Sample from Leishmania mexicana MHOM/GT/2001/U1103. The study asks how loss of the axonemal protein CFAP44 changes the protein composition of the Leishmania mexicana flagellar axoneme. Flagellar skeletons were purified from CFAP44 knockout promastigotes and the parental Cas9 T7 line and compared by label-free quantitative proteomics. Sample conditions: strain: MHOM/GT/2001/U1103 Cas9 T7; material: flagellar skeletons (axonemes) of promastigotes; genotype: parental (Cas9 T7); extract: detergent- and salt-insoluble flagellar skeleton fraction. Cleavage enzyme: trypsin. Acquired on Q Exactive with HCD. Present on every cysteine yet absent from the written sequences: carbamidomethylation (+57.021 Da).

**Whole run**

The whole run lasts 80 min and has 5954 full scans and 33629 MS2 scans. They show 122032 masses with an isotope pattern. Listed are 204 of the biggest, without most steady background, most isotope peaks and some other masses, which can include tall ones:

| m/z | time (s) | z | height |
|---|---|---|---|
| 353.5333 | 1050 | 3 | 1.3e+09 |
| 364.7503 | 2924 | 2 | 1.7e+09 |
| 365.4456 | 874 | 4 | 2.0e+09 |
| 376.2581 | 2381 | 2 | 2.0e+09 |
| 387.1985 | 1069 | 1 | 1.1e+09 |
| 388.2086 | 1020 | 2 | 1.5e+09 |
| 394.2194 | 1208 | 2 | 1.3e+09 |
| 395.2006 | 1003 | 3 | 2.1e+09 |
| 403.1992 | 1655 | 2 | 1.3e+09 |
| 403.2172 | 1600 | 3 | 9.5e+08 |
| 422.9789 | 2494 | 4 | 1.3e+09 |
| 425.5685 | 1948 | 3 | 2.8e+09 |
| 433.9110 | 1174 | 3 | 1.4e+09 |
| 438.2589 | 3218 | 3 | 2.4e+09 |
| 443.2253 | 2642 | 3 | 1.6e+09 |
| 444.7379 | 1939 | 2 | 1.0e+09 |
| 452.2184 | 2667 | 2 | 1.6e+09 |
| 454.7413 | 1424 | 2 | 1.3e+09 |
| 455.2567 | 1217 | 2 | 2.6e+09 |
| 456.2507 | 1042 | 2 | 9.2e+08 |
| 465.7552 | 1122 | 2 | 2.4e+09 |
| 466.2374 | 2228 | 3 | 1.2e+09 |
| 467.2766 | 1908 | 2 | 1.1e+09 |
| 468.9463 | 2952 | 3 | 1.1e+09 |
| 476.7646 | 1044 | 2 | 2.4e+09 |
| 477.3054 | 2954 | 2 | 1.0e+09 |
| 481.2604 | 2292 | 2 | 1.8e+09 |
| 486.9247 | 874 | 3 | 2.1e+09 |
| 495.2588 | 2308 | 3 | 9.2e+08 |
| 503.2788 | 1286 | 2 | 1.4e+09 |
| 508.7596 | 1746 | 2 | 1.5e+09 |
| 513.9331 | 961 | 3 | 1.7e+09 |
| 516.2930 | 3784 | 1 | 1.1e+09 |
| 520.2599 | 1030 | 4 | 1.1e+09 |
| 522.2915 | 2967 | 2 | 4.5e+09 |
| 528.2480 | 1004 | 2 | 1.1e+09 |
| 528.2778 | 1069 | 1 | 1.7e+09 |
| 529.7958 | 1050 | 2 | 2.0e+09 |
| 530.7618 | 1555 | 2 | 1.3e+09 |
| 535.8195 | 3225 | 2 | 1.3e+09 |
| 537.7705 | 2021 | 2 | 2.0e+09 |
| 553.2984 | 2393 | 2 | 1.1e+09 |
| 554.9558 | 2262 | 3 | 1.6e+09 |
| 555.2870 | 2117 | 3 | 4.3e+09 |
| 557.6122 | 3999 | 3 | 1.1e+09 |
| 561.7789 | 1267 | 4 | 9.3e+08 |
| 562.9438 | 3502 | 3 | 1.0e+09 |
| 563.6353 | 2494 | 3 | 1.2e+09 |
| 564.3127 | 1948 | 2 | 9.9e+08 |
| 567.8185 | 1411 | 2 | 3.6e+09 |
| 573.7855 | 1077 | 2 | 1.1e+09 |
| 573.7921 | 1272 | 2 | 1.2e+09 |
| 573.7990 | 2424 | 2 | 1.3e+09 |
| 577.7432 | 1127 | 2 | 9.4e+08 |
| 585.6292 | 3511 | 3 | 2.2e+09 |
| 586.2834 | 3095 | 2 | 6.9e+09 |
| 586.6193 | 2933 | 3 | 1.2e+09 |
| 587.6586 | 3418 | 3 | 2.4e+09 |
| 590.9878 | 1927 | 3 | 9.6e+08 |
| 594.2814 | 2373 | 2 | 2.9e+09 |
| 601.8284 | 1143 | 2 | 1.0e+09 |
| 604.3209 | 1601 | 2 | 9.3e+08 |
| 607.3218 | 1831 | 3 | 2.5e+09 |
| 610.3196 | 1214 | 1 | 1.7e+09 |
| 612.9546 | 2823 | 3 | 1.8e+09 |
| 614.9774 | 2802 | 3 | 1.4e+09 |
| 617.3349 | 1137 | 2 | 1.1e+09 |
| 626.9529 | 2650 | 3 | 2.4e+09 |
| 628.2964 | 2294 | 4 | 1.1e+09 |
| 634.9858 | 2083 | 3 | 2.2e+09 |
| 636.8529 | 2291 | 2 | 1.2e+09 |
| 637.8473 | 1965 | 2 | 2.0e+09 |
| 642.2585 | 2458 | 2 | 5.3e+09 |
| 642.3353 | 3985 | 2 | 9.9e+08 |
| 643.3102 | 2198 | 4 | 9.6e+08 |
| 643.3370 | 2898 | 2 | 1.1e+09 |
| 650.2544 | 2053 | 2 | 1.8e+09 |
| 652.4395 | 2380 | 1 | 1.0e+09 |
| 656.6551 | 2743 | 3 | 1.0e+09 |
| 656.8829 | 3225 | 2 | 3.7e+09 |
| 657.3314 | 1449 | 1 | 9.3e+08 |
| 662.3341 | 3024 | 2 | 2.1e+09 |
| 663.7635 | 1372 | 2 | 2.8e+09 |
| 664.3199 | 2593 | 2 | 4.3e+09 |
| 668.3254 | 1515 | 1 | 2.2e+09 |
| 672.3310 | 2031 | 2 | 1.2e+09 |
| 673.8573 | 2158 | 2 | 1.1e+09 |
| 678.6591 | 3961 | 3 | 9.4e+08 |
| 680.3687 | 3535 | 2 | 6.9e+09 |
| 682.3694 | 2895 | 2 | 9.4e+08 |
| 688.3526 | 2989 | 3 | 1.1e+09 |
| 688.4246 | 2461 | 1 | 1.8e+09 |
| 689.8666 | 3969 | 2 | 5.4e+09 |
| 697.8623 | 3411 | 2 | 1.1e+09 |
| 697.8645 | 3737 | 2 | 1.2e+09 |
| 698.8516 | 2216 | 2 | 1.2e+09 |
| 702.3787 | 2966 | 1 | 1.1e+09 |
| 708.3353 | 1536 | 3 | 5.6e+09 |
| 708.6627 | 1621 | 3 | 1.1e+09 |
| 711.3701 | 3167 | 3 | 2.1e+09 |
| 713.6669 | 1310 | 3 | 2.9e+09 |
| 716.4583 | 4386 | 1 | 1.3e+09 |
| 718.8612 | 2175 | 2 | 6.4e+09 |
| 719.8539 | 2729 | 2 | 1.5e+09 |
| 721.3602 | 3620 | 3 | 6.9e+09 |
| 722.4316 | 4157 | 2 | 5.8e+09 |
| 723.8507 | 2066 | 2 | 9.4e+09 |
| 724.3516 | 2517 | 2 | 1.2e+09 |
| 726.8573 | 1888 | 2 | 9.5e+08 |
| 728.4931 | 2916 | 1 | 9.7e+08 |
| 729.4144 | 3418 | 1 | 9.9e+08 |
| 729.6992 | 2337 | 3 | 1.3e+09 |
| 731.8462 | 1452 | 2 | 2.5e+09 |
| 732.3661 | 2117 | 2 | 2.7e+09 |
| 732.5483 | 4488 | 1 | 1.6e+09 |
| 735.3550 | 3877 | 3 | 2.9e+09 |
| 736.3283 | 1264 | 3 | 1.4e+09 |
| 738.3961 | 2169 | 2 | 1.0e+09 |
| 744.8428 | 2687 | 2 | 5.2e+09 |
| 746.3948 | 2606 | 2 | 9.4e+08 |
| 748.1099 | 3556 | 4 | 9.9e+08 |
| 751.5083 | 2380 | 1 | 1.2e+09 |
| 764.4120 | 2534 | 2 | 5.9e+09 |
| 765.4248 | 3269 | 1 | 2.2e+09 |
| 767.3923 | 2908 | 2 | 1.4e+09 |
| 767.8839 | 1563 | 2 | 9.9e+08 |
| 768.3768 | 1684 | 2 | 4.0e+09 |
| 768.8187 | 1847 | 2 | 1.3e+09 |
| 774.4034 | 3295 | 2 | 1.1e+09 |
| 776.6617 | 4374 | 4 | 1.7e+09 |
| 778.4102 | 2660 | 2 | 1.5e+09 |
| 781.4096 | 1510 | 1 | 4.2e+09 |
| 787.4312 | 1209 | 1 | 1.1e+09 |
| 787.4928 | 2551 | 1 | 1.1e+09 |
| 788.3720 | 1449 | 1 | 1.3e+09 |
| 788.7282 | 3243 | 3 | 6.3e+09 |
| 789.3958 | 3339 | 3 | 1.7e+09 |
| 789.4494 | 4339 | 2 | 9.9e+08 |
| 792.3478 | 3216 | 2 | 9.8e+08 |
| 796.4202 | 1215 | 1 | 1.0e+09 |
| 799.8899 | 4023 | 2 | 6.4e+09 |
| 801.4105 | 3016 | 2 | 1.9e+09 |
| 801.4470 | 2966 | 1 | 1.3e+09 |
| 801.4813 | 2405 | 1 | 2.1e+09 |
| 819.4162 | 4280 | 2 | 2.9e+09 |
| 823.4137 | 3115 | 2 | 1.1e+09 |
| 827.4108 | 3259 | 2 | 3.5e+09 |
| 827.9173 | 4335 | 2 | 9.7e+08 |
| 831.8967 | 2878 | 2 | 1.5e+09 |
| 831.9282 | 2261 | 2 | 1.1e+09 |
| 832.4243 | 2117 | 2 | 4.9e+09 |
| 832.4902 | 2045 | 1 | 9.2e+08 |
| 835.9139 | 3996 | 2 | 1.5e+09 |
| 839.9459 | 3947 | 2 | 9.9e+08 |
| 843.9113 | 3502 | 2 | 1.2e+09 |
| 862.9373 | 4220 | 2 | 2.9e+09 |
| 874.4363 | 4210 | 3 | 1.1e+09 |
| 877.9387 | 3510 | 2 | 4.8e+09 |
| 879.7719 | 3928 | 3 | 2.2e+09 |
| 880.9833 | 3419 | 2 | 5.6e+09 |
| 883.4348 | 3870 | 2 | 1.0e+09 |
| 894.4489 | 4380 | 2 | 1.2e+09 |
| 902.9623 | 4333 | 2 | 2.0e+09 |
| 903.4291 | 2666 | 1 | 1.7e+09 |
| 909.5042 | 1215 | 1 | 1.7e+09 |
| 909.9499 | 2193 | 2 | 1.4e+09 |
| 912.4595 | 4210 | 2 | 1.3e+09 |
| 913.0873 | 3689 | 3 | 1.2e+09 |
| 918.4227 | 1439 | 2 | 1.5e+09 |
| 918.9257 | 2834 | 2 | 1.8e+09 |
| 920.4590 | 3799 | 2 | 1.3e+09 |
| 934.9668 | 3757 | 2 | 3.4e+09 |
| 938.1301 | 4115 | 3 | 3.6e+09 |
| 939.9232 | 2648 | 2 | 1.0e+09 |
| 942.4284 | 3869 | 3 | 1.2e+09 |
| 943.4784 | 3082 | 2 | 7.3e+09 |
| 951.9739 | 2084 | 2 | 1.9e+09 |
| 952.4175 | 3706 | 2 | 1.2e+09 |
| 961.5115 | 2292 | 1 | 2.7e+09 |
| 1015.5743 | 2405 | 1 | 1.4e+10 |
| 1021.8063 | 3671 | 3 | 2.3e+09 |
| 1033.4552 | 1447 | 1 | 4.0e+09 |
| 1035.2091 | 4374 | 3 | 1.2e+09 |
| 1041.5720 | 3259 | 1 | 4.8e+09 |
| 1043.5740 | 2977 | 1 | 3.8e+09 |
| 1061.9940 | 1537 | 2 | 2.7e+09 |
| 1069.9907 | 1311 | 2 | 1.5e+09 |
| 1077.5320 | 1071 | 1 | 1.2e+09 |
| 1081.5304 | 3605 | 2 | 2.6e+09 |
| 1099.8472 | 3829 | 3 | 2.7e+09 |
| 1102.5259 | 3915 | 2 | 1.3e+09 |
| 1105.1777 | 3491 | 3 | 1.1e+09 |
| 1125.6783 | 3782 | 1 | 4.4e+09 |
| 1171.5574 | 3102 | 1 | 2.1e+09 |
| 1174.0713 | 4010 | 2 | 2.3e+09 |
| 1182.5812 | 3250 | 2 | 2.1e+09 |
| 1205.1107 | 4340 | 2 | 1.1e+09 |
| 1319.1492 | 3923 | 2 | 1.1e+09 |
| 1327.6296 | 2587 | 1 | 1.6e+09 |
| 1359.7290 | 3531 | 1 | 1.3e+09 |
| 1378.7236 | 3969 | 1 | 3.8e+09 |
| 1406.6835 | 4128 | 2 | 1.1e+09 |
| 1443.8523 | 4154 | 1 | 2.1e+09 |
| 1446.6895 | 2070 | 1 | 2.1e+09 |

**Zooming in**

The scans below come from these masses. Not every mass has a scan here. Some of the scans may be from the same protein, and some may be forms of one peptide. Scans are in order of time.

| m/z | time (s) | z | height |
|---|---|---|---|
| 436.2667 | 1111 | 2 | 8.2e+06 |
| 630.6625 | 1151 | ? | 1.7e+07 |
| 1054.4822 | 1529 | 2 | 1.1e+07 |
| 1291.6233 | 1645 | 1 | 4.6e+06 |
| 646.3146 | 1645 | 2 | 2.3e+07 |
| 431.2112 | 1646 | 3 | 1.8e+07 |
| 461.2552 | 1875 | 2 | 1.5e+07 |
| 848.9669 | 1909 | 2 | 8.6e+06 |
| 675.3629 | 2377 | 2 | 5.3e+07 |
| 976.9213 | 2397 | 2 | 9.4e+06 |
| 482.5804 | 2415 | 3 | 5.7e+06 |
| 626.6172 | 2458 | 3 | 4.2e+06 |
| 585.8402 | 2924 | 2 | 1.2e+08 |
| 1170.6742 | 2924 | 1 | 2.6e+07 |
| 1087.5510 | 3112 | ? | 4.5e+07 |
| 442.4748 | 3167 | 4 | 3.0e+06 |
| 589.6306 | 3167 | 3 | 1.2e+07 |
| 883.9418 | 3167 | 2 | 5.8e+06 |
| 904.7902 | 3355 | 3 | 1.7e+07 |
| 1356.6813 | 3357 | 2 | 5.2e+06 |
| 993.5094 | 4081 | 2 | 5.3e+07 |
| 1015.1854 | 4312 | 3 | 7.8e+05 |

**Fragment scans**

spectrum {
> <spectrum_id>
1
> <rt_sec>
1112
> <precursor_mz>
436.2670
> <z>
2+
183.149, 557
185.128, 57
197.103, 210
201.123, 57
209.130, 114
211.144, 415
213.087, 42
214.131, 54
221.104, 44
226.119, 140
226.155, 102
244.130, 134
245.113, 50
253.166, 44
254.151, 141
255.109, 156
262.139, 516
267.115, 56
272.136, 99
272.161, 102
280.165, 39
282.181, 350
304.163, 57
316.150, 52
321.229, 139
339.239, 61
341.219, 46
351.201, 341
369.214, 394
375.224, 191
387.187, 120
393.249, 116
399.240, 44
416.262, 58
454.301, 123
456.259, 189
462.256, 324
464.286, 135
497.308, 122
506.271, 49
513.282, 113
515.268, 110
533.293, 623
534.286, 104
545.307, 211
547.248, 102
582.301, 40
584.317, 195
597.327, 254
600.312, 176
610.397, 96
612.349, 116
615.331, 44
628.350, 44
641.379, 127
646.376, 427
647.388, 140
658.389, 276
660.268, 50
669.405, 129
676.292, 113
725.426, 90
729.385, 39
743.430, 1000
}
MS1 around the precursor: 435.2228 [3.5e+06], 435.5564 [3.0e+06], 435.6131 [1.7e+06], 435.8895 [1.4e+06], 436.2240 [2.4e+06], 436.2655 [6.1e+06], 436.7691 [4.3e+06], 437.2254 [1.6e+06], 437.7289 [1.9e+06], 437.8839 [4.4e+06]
Fragment annotation: y2 +DK (262.14), y3 +I (375.22), y4 +S (462.26), y5 +A (533.29), y6 +L (646.38), y7 +P (743.43), b2 +KP (226.16), b3 +L (339.24), b5 +AS (497.31), b6 +I (610.40), b7 +D (725.43), y2-H2O (244.13), y2-NH3 (245.11), b2-NH3 (209.13), b3-H2O (321.23), b4-NH3 (393.25), int(LAS-H2O) (254.15), int(LAS) (272.16), int(PLA) (282.18), int(SID) (316.15), int(PLAS) (369.21), int(ASID) (387.19), int(PLASID) (597.33)
Best hit: KPLASIDK, probability 0.99
Protein: Uncharacterized protein (LMXM_32_2460, E9B485)
Probably co-isolated: GRIEQLR (2+, m/z 436.26): b2 (214.13), y3 (416.26), b4 (456.26), y4 (545.31), b5 (584.32), y5 (658.39)

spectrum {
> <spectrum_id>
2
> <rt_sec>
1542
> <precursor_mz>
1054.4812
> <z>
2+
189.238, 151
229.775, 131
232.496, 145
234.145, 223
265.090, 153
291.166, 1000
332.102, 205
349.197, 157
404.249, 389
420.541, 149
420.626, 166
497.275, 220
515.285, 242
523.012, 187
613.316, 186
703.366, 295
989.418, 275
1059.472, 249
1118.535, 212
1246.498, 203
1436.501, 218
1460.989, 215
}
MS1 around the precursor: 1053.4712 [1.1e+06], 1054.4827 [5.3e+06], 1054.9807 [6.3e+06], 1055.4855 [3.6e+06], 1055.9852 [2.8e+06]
Fragment annotation: no assignments
Best hit: unassigned

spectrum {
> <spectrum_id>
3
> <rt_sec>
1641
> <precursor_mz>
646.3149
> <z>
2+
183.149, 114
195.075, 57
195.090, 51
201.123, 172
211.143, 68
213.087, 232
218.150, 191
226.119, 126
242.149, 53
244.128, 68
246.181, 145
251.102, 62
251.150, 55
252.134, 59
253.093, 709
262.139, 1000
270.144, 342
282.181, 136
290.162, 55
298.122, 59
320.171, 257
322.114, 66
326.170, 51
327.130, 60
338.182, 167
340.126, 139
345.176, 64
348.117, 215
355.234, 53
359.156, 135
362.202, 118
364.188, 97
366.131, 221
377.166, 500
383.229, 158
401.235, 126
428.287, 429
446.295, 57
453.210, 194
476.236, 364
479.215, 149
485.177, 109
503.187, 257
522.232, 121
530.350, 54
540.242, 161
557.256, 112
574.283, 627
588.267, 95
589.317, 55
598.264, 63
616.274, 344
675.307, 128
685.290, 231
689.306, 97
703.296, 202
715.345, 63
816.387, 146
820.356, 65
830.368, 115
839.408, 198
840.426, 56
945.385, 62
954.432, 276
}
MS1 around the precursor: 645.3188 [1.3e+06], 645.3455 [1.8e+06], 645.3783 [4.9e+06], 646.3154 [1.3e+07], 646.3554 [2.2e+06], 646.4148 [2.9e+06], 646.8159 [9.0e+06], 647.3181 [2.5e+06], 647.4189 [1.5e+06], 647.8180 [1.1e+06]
Fragment annotation: y2 +DK (262.14), y3 +D (377.17), y4 +V (476.24), y5 +I (589.32), y7 +SY (839.41), y8 +D (954.43), b2 +SL (201.12), b3 +H (338.18), b4 +D (453.21), b5 +S (540.24), b6 +Y (703.30), b7 +I (816.39), y2-H2O (244.13), y3-H2O (359.16), b3-H2O (320.17), b5-H2O (522.23), b6-H2O (685.29), a6 (675.31), int(HDS-H2O) (322.11), int(HDS) (340.13), int(DSY-H2O) (348.12), int(SYI) (364.19), int(DSY) (366.13), int(DSYI) (479.22), int(HDSY) (503.19)
Best hit: SLHDSYIVDDK, probability 0.99
Protein: Uncharacterized protein (LMXM_32_2460, E9B485)

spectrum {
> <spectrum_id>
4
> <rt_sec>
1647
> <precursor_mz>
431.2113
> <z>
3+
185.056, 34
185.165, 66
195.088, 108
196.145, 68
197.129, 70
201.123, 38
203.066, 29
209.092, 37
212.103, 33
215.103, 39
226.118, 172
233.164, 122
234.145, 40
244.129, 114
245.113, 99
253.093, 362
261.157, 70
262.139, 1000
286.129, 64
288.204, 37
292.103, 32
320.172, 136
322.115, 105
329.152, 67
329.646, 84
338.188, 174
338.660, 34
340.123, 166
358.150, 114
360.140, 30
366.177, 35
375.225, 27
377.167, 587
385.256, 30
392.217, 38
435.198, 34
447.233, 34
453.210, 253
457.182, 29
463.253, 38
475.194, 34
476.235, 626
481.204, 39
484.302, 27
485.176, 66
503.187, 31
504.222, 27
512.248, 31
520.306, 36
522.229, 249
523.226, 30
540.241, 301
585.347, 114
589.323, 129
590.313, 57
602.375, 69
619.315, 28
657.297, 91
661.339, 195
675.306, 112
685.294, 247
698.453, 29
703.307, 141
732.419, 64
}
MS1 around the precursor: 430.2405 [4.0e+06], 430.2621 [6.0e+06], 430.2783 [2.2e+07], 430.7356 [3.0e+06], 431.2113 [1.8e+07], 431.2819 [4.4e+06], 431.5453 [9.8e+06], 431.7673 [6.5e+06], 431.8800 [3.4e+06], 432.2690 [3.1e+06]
The same neutral mass as scan 3, in a different charge state and at about the same time. Recurring here: that scan's b2, b4, b5, b6, y2, y3, y4 and y5.
Fragment annotation: y2 +DK (262.14), y3 +D (377.17), y4 +V (476.24), y5 +I (589.32), b2 +SL (201.12), b4 +HD (453.21), b5 +S (540.24), b6 +Y (703.31), y2-H2O (244.13), y2-NH3 (245.11), y3-NH3 (360.14), b3-H2O (320.17), b4-H2O (435.20), b5-H2O (522.23), b6-H2O (685.29), a5 (512.25), a6 (675.31), int(DS-H2O) (185.06), int(DS) (203.07), int(VD) (215.10), int(HD) (253.09), int(HDS-H2O) (322.12), int(HDS) (340.12), int(LHD) (366.18), int(SYIV) (463.25), int(HDSY) (503.19)
Best hit: SLHDSYIVDDK, probability 0.99
Protein: Uncharacterized protein (LMXM_32_2460, E9B485)

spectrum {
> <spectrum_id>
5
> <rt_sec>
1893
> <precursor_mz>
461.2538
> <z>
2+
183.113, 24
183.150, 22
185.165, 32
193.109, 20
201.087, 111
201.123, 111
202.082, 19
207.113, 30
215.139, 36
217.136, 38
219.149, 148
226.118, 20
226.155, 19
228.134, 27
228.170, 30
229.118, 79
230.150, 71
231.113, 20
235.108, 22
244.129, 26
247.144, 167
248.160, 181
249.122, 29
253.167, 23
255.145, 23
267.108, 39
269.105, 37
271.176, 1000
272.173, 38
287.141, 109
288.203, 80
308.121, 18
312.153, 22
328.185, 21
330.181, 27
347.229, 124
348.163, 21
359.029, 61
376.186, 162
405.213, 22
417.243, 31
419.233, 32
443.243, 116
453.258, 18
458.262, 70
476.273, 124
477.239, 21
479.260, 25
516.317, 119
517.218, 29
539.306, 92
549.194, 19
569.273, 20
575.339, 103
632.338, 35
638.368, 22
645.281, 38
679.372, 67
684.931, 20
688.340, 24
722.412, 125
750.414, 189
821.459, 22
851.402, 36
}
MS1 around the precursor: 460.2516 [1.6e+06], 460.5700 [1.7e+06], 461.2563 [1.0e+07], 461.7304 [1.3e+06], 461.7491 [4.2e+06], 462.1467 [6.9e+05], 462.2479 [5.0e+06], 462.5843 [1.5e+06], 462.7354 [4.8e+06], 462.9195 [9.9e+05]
Fragment annotation: y2 +LR (288.20), y3 +E (417.24), y4 +V (516.32), y5 +Y (679.37), y2-NH3 (271.18), a2 (215.14)
Best hit: LEYVELR, probability 0.55
Protein: Protein kinase (LMXM_15_1200, E9AQB0), if the peptide is right

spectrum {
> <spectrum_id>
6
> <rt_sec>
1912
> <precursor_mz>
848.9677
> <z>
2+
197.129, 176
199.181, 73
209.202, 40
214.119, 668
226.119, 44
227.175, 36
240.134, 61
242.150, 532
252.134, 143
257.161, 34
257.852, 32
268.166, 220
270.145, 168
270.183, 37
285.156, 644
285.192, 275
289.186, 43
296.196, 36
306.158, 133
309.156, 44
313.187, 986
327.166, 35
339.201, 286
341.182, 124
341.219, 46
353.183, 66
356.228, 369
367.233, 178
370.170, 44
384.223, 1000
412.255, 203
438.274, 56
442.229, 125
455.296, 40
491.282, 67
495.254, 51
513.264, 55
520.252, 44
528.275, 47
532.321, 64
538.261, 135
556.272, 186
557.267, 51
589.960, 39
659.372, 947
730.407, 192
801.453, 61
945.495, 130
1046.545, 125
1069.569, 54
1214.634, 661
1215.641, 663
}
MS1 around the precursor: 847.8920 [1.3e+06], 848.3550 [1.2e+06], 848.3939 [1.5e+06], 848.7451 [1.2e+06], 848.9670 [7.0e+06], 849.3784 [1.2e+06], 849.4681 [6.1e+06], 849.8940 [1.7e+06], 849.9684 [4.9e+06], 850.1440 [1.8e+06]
Fragment annotation: y3 +AAK (289.19), y5 +TT (491.28), y7 +PA (659.37), y8 +A (730.41), y9 +A (801.45), y11 +GS (945.50), y12 +T (1046.55), y14 +PA (1214.63), b3 +AAA (214.12), b4 +V (313.19), b5 +A (384.22), a4 (285.19), a5 (356.23), int(VP) (197.13), int(AAP) (240.13), int(AAV) (242.15), int(PAT-H2O) (252.13), int(AVP) (268.17), int(PAT) (270.15), int(VAV) (270.18), int(PATG) (327.17), int(AVPA) (339.20), int(APAT) (341.18), int(AVAV) (341.22), int(VAVP) (367.23), int(PATTA) (442.23), int(PATTAA) (513.26), y14 isotope (1215.64)
Best hit: AAAVAVPATGSAAPATTAAK, probability 0.99
Protein: Transmembrane protein (LMXM_09_0790, E9AMT0)

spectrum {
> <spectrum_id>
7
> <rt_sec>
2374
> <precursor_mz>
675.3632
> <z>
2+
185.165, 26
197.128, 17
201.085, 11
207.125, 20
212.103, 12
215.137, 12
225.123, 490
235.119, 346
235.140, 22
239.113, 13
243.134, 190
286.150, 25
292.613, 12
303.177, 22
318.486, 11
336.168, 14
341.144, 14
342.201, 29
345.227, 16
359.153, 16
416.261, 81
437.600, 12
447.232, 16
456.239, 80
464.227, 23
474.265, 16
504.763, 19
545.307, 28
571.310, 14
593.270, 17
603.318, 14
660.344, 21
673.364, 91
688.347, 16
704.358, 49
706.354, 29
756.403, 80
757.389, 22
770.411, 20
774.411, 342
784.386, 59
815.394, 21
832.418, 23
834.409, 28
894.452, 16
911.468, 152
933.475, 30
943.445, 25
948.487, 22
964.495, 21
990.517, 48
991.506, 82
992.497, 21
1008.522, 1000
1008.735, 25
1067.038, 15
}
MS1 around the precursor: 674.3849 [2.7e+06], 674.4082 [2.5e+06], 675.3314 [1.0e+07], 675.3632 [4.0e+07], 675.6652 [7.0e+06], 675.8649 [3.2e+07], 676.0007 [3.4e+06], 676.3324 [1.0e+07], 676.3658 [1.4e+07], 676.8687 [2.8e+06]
Fragment annotation: y2 +QR (303.18), y3 +L (416.26), y4 +E (545.31), y5 +Q (673.36), y6 +T (774.41), y7 +H (911.47), y7^2+ (456.24), y8 +P (1008.52), y8^2+ (504.76), b2 +(+42.01)-SL (243.13), b3 +V (342.20), y2-NH3 (286.15), y6-H2O (756.40), y6-NH3 (757.39), y7-NH3 (894.45), y7-H2O^2+ (447.23), y8-H2O (990.52), y8-NH3 (991.51), b2-H2O (225.12), a2 (215.14), int(VP) (197.13), int(PH-CO) (207.13), int(PH) (235.12), int(HT) (239.11), int(PHT) (336.17), int(TQE-H2O) (341.14), int(TQE) (359.15), int(PHTQ) (464.23), int(PHTQE) (593.27), int(PHTQEL) (706.35)
Best hit: (+42.01)-SLVPHTQELQR, probability 0.99
Protein: Uncharacterized protein (LMXM_32_2460, E9B485)

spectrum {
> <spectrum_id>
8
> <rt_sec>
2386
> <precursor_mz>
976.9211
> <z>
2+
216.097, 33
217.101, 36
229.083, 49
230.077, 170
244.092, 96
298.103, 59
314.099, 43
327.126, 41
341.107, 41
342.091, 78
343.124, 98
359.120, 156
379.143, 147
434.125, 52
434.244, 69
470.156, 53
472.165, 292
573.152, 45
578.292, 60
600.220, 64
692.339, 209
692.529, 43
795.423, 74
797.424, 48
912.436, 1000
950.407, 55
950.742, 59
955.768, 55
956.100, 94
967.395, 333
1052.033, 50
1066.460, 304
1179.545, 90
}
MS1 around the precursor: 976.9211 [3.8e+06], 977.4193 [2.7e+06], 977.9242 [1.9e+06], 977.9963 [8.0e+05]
Fragment annotation: no assignments
Best hit: not identified

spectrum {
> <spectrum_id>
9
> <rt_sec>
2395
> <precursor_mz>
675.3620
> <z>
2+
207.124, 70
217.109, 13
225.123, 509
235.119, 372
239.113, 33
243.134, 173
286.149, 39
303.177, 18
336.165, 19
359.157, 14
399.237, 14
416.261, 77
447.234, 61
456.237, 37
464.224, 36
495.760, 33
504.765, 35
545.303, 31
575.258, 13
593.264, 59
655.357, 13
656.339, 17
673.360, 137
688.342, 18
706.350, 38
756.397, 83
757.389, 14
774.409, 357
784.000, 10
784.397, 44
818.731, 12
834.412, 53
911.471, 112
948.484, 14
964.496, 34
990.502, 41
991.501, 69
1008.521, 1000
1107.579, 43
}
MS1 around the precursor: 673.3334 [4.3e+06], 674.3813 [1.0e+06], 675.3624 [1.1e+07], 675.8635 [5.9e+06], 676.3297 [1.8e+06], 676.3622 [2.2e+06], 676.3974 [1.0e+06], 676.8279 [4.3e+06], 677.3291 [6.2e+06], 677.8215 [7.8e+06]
The same precursor as scan 7 and at about the same time. Shared peaks include scan 7's y3, y4, y5, y6, y7, y7^2+, y8 and y8^2+.
Fragment annotation: y2 +QR (303.18), y3 +L (416.26), y4 +E (545.30), y5 +Q (673.36), y6 +T (774.41), y7 +H (911.47), y7^2+ (456.24), y8 +P (1008.52), y8^2+ (504.77), y9 +V (1107.58), b2 +(+42.01)-SL (243.13), y2-NH3 (286.15), y3-NH3 (399.24), y5-H2O (655.36), y5-NH3 (656.34), y6-H2O (756.40), y6-NH3 (757.39), y7-H2O^2+ (447.23), y8-H2O (990.50), y8-NH3 (991.50), y8-H2O^2+ (495.76), b2-H2O (225.12), int(PH-CO) (207.12), int(PH) (235.12), int(HT) (239.11), int(PHT) (336.17), int(TQE) (359.16), int(PHTQ) (464.22), int(PHTQE) (593.26), int(PHTQEL) (706.35)
Best hit: (+42.01)-SLVPHTQELQR, probability 0.99
Protein: Uncharacterized protein (LMXM_32_2460, E9B485)

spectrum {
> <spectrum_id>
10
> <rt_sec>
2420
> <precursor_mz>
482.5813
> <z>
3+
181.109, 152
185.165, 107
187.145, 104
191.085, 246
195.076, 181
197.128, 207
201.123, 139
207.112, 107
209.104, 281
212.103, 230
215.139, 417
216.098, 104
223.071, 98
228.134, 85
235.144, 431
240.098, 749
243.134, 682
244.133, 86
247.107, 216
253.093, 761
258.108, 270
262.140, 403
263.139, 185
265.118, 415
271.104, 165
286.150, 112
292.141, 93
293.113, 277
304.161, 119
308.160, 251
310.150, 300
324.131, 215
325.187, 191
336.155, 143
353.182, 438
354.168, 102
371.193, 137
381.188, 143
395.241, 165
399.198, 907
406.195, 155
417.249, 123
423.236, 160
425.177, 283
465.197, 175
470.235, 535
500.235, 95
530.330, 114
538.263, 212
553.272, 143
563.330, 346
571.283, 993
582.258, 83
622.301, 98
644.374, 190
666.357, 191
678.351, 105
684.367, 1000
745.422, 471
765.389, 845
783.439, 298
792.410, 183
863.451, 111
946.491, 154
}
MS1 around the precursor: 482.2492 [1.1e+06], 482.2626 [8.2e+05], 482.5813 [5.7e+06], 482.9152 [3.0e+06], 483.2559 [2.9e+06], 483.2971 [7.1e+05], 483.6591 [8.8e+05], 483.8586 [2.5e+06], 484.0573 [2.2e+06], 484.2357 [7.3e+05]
Fragment annotation: y2 +DK (262.14), y3 +H (399.20), y4 +A (470.24), y5 +T (571.28), y6 +L (684.37), y7 +V (783.44), y8 +Y (946.49), b2 +EQ (258.11), b3 +L (371.19), b4 +E (500.24), y3-H2O (381.19), y5-H2O (553.27), y6-H2O (666.36), b2-H2O (240.10), b3-H2O (353.18), b3-NH3 (354.17), int(TAH-H2O) (292.14), int(TAH) (310.15), int(AHD) (324.13), int(LEY) (406.20), int(LTAH) (423.24), int(TAHD) (425.18)
Best hit: EQLEYVLTAHDK, probability 0.99
Protein: Uncharacterized protein (LMXM_32_2460, E9B485)

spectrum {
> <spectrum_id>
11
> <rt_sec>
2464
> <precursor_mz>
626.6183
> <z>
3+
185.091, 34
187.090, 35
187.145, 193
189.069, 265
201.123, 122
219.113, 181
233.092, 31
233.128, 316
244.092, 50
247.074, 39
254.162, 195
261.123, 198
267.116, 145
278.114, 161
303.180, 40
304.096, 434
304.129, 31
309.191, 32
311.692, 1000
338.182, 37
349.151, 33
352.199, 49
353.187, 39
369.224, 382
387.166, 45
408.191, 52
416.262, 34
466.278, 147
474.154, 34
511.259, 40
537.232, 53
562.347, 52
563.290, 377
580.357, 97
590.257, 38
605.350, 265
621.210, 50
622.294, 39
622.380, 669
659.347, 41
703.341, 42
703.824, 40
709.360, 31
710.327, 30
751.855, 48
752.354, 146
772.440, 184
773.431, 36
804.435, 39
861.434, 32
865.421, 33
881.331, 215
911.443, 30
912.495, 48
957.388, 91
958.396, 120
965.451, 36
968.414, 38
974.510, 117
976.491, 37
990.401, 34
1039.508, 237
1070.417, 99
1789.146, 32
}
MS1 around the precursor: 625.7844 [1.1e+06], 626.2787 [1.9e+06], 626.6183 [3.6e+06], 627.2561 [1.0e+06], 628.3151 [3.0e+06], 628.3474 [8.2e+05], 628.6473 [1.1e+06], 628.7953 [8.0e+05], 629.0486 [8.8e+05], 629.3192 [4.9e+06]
Fragment annotation: no assignments
Best hit: none found

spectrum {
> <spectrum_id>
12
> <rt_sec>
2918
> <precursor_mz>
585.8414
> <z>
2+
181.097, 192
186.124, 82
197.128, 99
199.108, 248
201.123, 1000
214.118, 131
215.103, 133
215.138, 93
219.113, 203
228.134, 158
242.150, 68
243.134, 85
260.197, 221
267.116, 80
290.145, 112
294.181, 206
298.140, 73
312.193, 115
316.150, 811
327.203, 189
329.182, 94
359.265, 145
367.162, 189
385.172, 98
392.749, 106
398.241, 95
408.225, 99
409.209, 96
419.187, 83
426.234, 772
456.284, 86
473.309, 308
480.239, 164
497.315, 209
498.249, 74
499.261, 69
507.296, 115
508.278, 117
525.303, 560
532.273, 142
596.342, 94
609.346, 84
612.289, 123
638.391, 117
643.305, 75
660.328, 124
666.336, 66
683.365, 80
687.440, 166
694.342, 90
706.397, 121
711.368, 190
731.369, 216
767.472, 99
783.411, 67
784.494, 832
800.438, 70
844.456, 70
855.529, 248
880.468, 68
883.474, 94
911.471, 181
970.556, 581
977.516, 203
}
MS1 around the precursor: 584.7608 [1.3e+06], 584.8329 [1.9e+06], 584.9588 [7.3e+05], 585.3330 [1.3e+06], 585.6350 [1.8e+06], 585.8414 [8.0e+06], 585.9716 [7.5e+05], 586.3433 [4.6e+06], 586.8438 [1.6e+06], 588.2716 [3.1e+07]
Fragment annotation: y2 +LK (260.20), y3 +V (359.27), y4 +N (473.31), y6 +TL (687.44), y7 +P (784.49), y7^2+ (392.75), y8 +A (855.53), y9 +D (970.56), b2 +TV (201.12), b3 +D (316.15), y4-NH3 (456.28), y7-NH3 (767.47), b3-H2O (298.14), int(PT-H2O) (181.10), int(NV-CO) (186.12), int(TL-H2O) (197.13), int(PT) (199.11), int(NV) (214.12), int(VD) (215.10), int(TL) (215.14), int(LN) (228.13), int(PTL-H2O) (294.18), int(PTL) (312.19), int(LNV) (327.20), int(TLN) (329.18), int(DAPT) (385.17), int(PTLN) (426.23), int(PTLNV) (525.30), int(PTLNVL) (638.39)
Best hit: TVDAPTLNVLK, probability 0.99
Protein: Uncharacterized protein (LMXM_32_2460, E9B485)

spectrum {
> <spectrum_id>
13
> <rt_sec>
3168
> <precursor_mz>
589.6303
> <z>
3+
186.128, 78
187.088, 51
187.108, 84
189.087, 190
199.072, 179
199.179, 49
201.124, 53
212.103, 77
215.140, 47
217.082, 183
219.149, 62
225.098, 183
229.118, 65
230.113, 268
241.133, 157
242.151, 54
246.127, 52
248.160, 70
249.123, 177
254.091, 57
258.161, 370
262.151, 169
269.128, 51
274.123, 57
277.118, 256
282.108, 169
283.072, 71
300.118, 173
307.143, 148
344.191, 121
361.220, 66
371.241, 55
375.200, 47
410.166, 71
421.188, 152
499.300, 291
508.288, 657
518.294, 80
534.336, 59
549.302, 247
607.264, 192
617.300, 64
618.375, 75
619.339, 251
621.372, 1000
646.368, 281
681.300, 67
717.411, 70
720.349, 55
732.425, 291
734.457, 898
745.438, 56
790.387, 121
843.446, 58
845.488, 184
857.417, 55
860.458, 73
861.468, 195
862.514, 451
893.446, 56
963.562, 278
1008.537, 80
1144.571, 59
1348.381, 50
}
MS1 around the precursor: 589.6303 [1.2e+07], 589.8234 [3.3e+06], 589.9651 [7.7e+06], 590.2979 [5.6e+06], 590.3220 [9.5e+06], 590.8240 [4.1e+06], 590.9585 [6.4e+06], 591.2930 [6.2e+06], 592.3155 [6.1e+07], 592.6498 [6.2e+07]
Fragment annotation: y2 +CK (307.14), y3 +N (421.19), y4 +W (607.26), y5 +L (720.35), y6 +H (857.42), y9 +SIS (1144.57), a2 (258.16), a3 (371.24)
Best hit: WVLSHSISHLWNCK, probability 0.90
Protein: Uncharacterized protein (LMXM_32_2460, E9B485)

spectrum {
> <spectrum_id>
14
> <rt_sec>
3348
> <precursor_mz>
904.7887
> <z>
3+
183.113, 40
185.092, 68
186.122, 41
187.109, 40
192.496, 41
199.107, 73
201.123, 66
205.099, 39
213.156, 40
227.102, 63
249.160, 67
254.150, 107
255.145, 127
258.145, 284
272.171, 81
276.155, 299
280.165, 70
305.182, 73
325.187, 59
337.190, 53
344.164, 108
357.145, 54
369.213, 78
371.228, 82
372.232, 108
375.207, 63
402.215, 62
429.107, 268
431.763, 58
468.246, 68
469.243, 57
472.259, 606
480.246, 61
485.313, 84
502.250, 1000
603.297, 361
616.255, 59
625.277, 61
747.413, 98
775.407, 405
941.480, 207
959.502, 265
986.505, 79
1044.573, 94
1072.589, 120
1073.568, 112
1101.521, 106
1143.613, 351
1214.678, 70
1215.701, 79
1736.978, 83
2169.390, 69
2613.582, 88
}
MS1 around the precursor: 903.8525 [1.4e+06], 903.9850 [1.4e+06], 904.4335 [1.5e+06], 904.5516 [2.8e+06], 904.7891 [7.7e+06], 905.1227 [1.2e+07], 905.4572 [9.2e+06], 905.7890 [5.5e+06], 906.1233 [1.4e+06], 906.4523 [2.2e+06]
Fragment annotation: y2 +EK (276.16), y4 +PE (502.25), y5 +T (603.30), b6 (775.41), b8 +PS (959.50), b8^2+ (480.25), b10 +IA (1143.61), y2-H2O (258.15), b8-H2O (941.48), a2 (249.16), a6 (747.41), int(SI-H2O) (183.11), int(PS) (185.09), int(TP) (199.11), int(SI) (201.12), int(PE) (227.10), int(PSIA) (369.21), int(SIAV) (371.23)
Best hit: IYRENVPSIAVTAATSCYLTPEEK, probability 0.90
Protein: Uncharacterized protein (LMXM_32_2460, E9B485)

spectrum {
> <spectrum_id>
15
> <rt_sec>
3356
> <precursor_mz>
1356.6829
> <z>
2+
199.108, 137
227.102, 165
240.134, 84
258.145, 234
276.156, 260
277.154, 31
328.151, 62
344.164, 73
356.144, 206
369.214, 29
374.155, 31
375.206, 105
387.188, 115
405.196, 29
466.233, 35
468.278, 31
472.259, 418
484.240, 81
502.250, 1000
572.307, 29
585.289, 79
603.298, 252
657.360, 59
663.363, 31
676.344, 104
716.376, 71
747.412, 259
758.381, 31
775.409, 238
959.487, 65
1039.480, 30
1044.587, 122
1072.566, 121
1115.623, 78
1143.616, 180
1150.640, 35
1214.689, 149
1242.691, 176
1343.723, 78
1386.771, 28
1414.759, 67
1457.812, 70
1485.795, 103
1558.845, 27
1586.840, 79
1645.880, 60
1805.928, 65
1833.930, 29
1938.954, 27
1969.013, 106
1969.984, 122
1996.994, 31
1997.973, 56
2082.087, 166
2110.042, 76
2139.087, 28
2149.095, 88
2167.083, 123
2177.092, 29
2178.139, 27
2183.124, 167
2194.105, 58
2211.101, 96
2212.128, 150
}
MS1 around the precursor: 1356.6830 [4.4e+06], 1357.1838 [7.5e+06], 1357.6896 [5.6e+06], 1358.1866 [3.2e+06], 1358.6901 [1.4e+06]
The same neutral mass as scan 14, at another charge and at about the same time. The peaks in common include that scan's b6, b8, b10, y2, y4 and y5.
Fragment annotation: y2 +EK (276.16), y3 +E (405.20), y4 +P (502.25), y5 +T (603.30), y6 +L (716.38), y8 +CY (1039.48), b2 +IY (277.15), b5 +REN (676.34), b6 +V (775.41), b8 +PS (959.49), b9 +I (1072.57), b10 +A (1143.62), b11 +V (1242.69), b12 +T (1343.72), b13 +A (1414.76), b14 +A (1485.80), b15 +T (1586.84), b17 +SC (1833.93), b18 +Y (1996.99), b19 +L (2110.04), b20 +T (2211.10), y2-H2O (258.15), y3-H2O (387.19), y4-H2O (484.24), y5-H2O (585.29), b6-NH3 (758.38), b12-H2O^2+ (663.36), b20-NH3 (2194.11), a6 (747.41), a9 (1044.59), a10 (1115.62), a11 (1214.69), a13 (1386.77), a14 (1457.81), a17 (1805.93), a20 (2183.12), int(TP) (199.11), int(PE) (227.10), int(TPE) (328.15), int(PEE) (356.14), int(PSIA) (369.21), int(PSIAV) (468.28)
Best hit: IYRENVPSIAVTAATSCYLTPEEK, probability 0.99
Protein: Uncharacterized protein (LMXM_32_2460, E9B485)

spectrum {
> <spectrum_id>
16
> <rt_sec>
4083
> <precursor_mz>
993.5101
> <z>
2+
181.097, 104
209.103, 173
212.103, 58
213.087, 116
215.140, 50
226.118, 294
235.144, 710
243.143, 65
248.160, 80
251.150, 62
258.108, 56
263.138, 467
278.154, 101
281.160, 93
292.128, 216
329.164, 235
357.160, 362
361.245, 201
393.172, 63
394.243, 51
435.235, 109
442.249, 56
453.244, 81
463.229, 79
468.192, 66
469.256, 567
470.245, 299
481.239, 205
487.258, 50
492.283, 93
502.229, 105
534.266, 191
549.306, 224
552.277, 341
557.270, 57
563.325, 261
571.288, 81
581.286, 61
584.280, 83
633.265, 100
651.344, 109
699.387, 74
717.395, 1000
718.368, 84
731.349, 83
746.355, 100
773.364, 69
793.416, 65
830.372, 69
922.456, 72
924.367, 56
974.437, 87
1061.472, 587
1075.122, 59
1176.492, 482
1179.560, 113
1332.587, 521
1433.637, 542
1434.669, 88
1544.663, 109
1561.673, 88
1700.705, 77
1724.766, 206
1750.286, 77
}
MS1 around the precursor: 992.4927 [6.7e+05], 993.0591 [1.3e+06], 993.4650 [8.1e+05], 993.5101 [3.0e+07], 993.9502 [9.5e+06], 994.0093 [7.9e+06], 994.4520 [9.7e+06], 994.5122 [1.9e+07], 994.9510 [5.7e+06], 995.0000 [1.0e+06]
Fragment annotation: y2 +MK (278.15), y5 +TAL (563.33), b4 (481.24), b5 +A (552.28), b6 +V (651.34), b8 +AA (793.42), b9 +E (922.46), b11 +QE (1179.56), b2-H2O (213.09), b4-H2O (463.23), b5-H2O (534.27), b11-H2O^2+ (581.29), a4 (453.24)
Best hit: ETLHAVAAEQEMITALMK, probability 0.90
Protein: Uncharacterized protein (LMXM_32_2460, E9B485)
Probably co-isolated: YVYQTGVDSNEFDFFR (2+, m/z 993.95): b2 (263.14), y3 (469.26), y4 (584.28), y5 (731.35), y7 (974.44), y8 (1061.47), y9 (1176.49), y11 (1332.59), y12 (1433.64)

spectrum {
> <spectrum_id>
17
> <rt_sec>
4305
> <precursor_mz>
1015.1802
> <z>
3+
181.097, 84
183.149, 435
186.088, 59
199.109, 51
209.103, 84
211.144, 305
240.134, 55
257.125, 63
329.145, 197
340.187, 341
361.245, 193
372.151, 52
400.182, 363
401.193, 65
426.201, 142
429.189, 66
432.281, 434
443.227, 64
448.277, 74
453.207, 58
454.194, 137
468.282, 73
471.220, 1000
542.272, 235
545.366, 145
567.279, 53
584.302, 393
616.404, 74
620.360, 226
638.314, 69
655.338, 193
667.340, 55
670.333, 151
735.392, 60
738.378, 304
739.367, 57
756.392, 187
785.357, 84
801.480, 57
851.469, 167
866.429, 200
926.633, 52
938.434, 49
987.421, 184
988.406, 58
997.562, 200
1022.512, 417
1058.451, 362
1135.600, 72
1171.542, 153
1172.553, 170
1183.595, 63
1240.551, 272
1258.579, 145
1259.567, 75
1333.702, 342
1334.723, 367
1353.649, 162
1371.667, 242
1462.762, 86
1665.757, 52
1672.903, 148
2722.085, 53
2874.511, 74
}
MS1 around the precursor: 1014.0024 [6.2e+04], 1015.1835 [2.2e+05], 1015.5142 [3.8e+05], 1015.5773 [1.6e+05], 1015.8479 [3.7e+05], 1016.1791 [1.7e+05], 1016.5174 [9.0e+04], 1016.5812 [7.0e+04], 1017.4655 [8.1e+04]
Fragment annotation: y3 +LTK (361.25), y4 +S (448.28), y6 +TA (620.36), y7 +D (735.39), y8 +M (866.43), y10 +GV (1022.51), y11 +I (1135.60), y13 +PT (1333.70), y14 +E (1462.76), y16 +PI (1672.90), b2 +AH (209.10), b4 +GY (429.19), b5 +I (542.27), b6 +Q (670.33), b7 +D (785.36), b9 +SD (987.42), b10 +A (1058.45), b11 +L (1171.54), b12 +S (1258.58), b13 +L (1371.67), b12-H2O (1240.55), b13-H2O (1353.65), a4 (401.19), int(PIE) (340.19), int(PTIGV) (468.28), b11 isotope (1172.55)
Best hit: AHGYIQDSDALSLPIEPTIGVMDTASLTK, probability 0.99
Protein: Uncharacterized protein (LMXM_32_2460, E9B485)

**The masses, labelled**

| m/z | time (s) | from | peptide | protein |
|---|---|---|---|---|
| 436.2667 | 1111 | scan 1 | KPLASIDK | Uncharacterized protein (E9B485) |
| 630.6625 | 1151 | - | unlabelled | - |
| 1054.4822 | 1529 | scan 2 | unlabelled | - |
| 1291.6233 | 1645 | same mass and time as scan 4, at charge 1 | SLHDSYIVDDK | Uncharacterized protein (E9B485) |
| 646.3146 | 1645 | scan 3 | SLHDSYIVDDK | Uncharacterized protein (E9B485) |
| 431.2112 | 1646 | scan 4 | SLHDSYIVDDK | Uncharacterized protein (E9B485) |
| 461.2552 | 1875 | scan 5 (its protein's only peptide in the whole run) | LEYVELR (uncertain) | Protein kinase (E9AQB0), if the peptide is right (rests on one peptide) |
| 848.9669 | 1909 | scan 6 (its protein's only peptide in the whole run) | AAAVAVPATGSAAPATTAAK | Transmembrane protein (E9AMT0) (rests on one peptide) |
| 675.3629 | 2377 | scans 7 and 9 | (+42.01)-SLVPHTQELQR | Uncharacterized protein (E9B485) |
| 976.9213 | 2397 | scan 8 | unlabelled | - |
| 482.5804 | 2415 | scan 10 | EQLEYVLTAHDK | Uncharacterized protein (E9B485) |
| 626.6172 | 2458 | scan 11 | unlabelled | - |
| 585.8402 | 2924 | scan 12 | TVDAPTLNVLK | Uncharacterized protein (E9B485) |
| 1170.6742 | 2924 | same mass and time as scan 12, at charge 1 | TVDAPTLNVLK | Uncharacterized protein (E9B485) |
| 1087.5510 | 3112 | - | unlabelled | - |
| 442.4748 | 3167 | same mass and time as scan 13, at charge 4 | WVLSHSISHLWNCK | Uncharacterized protein (E9B485) |
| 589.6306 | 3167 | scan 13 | WVLSHSISHLWNCK | Uncharacterized protein (E9B485) |
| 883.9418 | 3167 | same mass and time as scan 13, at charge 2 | WVLSHSISHLWNCK | Uncharacterized protein (E9B485) |
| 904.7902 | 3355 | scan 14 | IYRENVPSIAVTAATSCYLTPEEK | Uncharacterized protein (E9B485) |
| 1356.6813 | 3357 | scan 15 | IYRENVPSIAVTAATSCYLTPEEK | Uncharacterized protein (E9B485) |
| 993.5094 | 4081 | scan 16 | ETLHAVAAEQEMITALMK | Uncharacterized protein (E9B485) |
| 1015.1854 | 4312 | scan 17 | AHGYIQDSDALSLPIEPTIGVMDTASLTK | Uncharacterized protein (E9B485) |

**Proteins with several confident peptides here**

- Scans 1, 3, 4, 7, 9, 10, 12, 13, 14, 15, 16 and 17: 9 peptides of Uncharacterized protein (LMXM_32_2460, E9B485). These scans cover residues 2-12, 23-33, 44-51, 54-64, 152-177, 223-246 and 299-345 of its 1052 residues.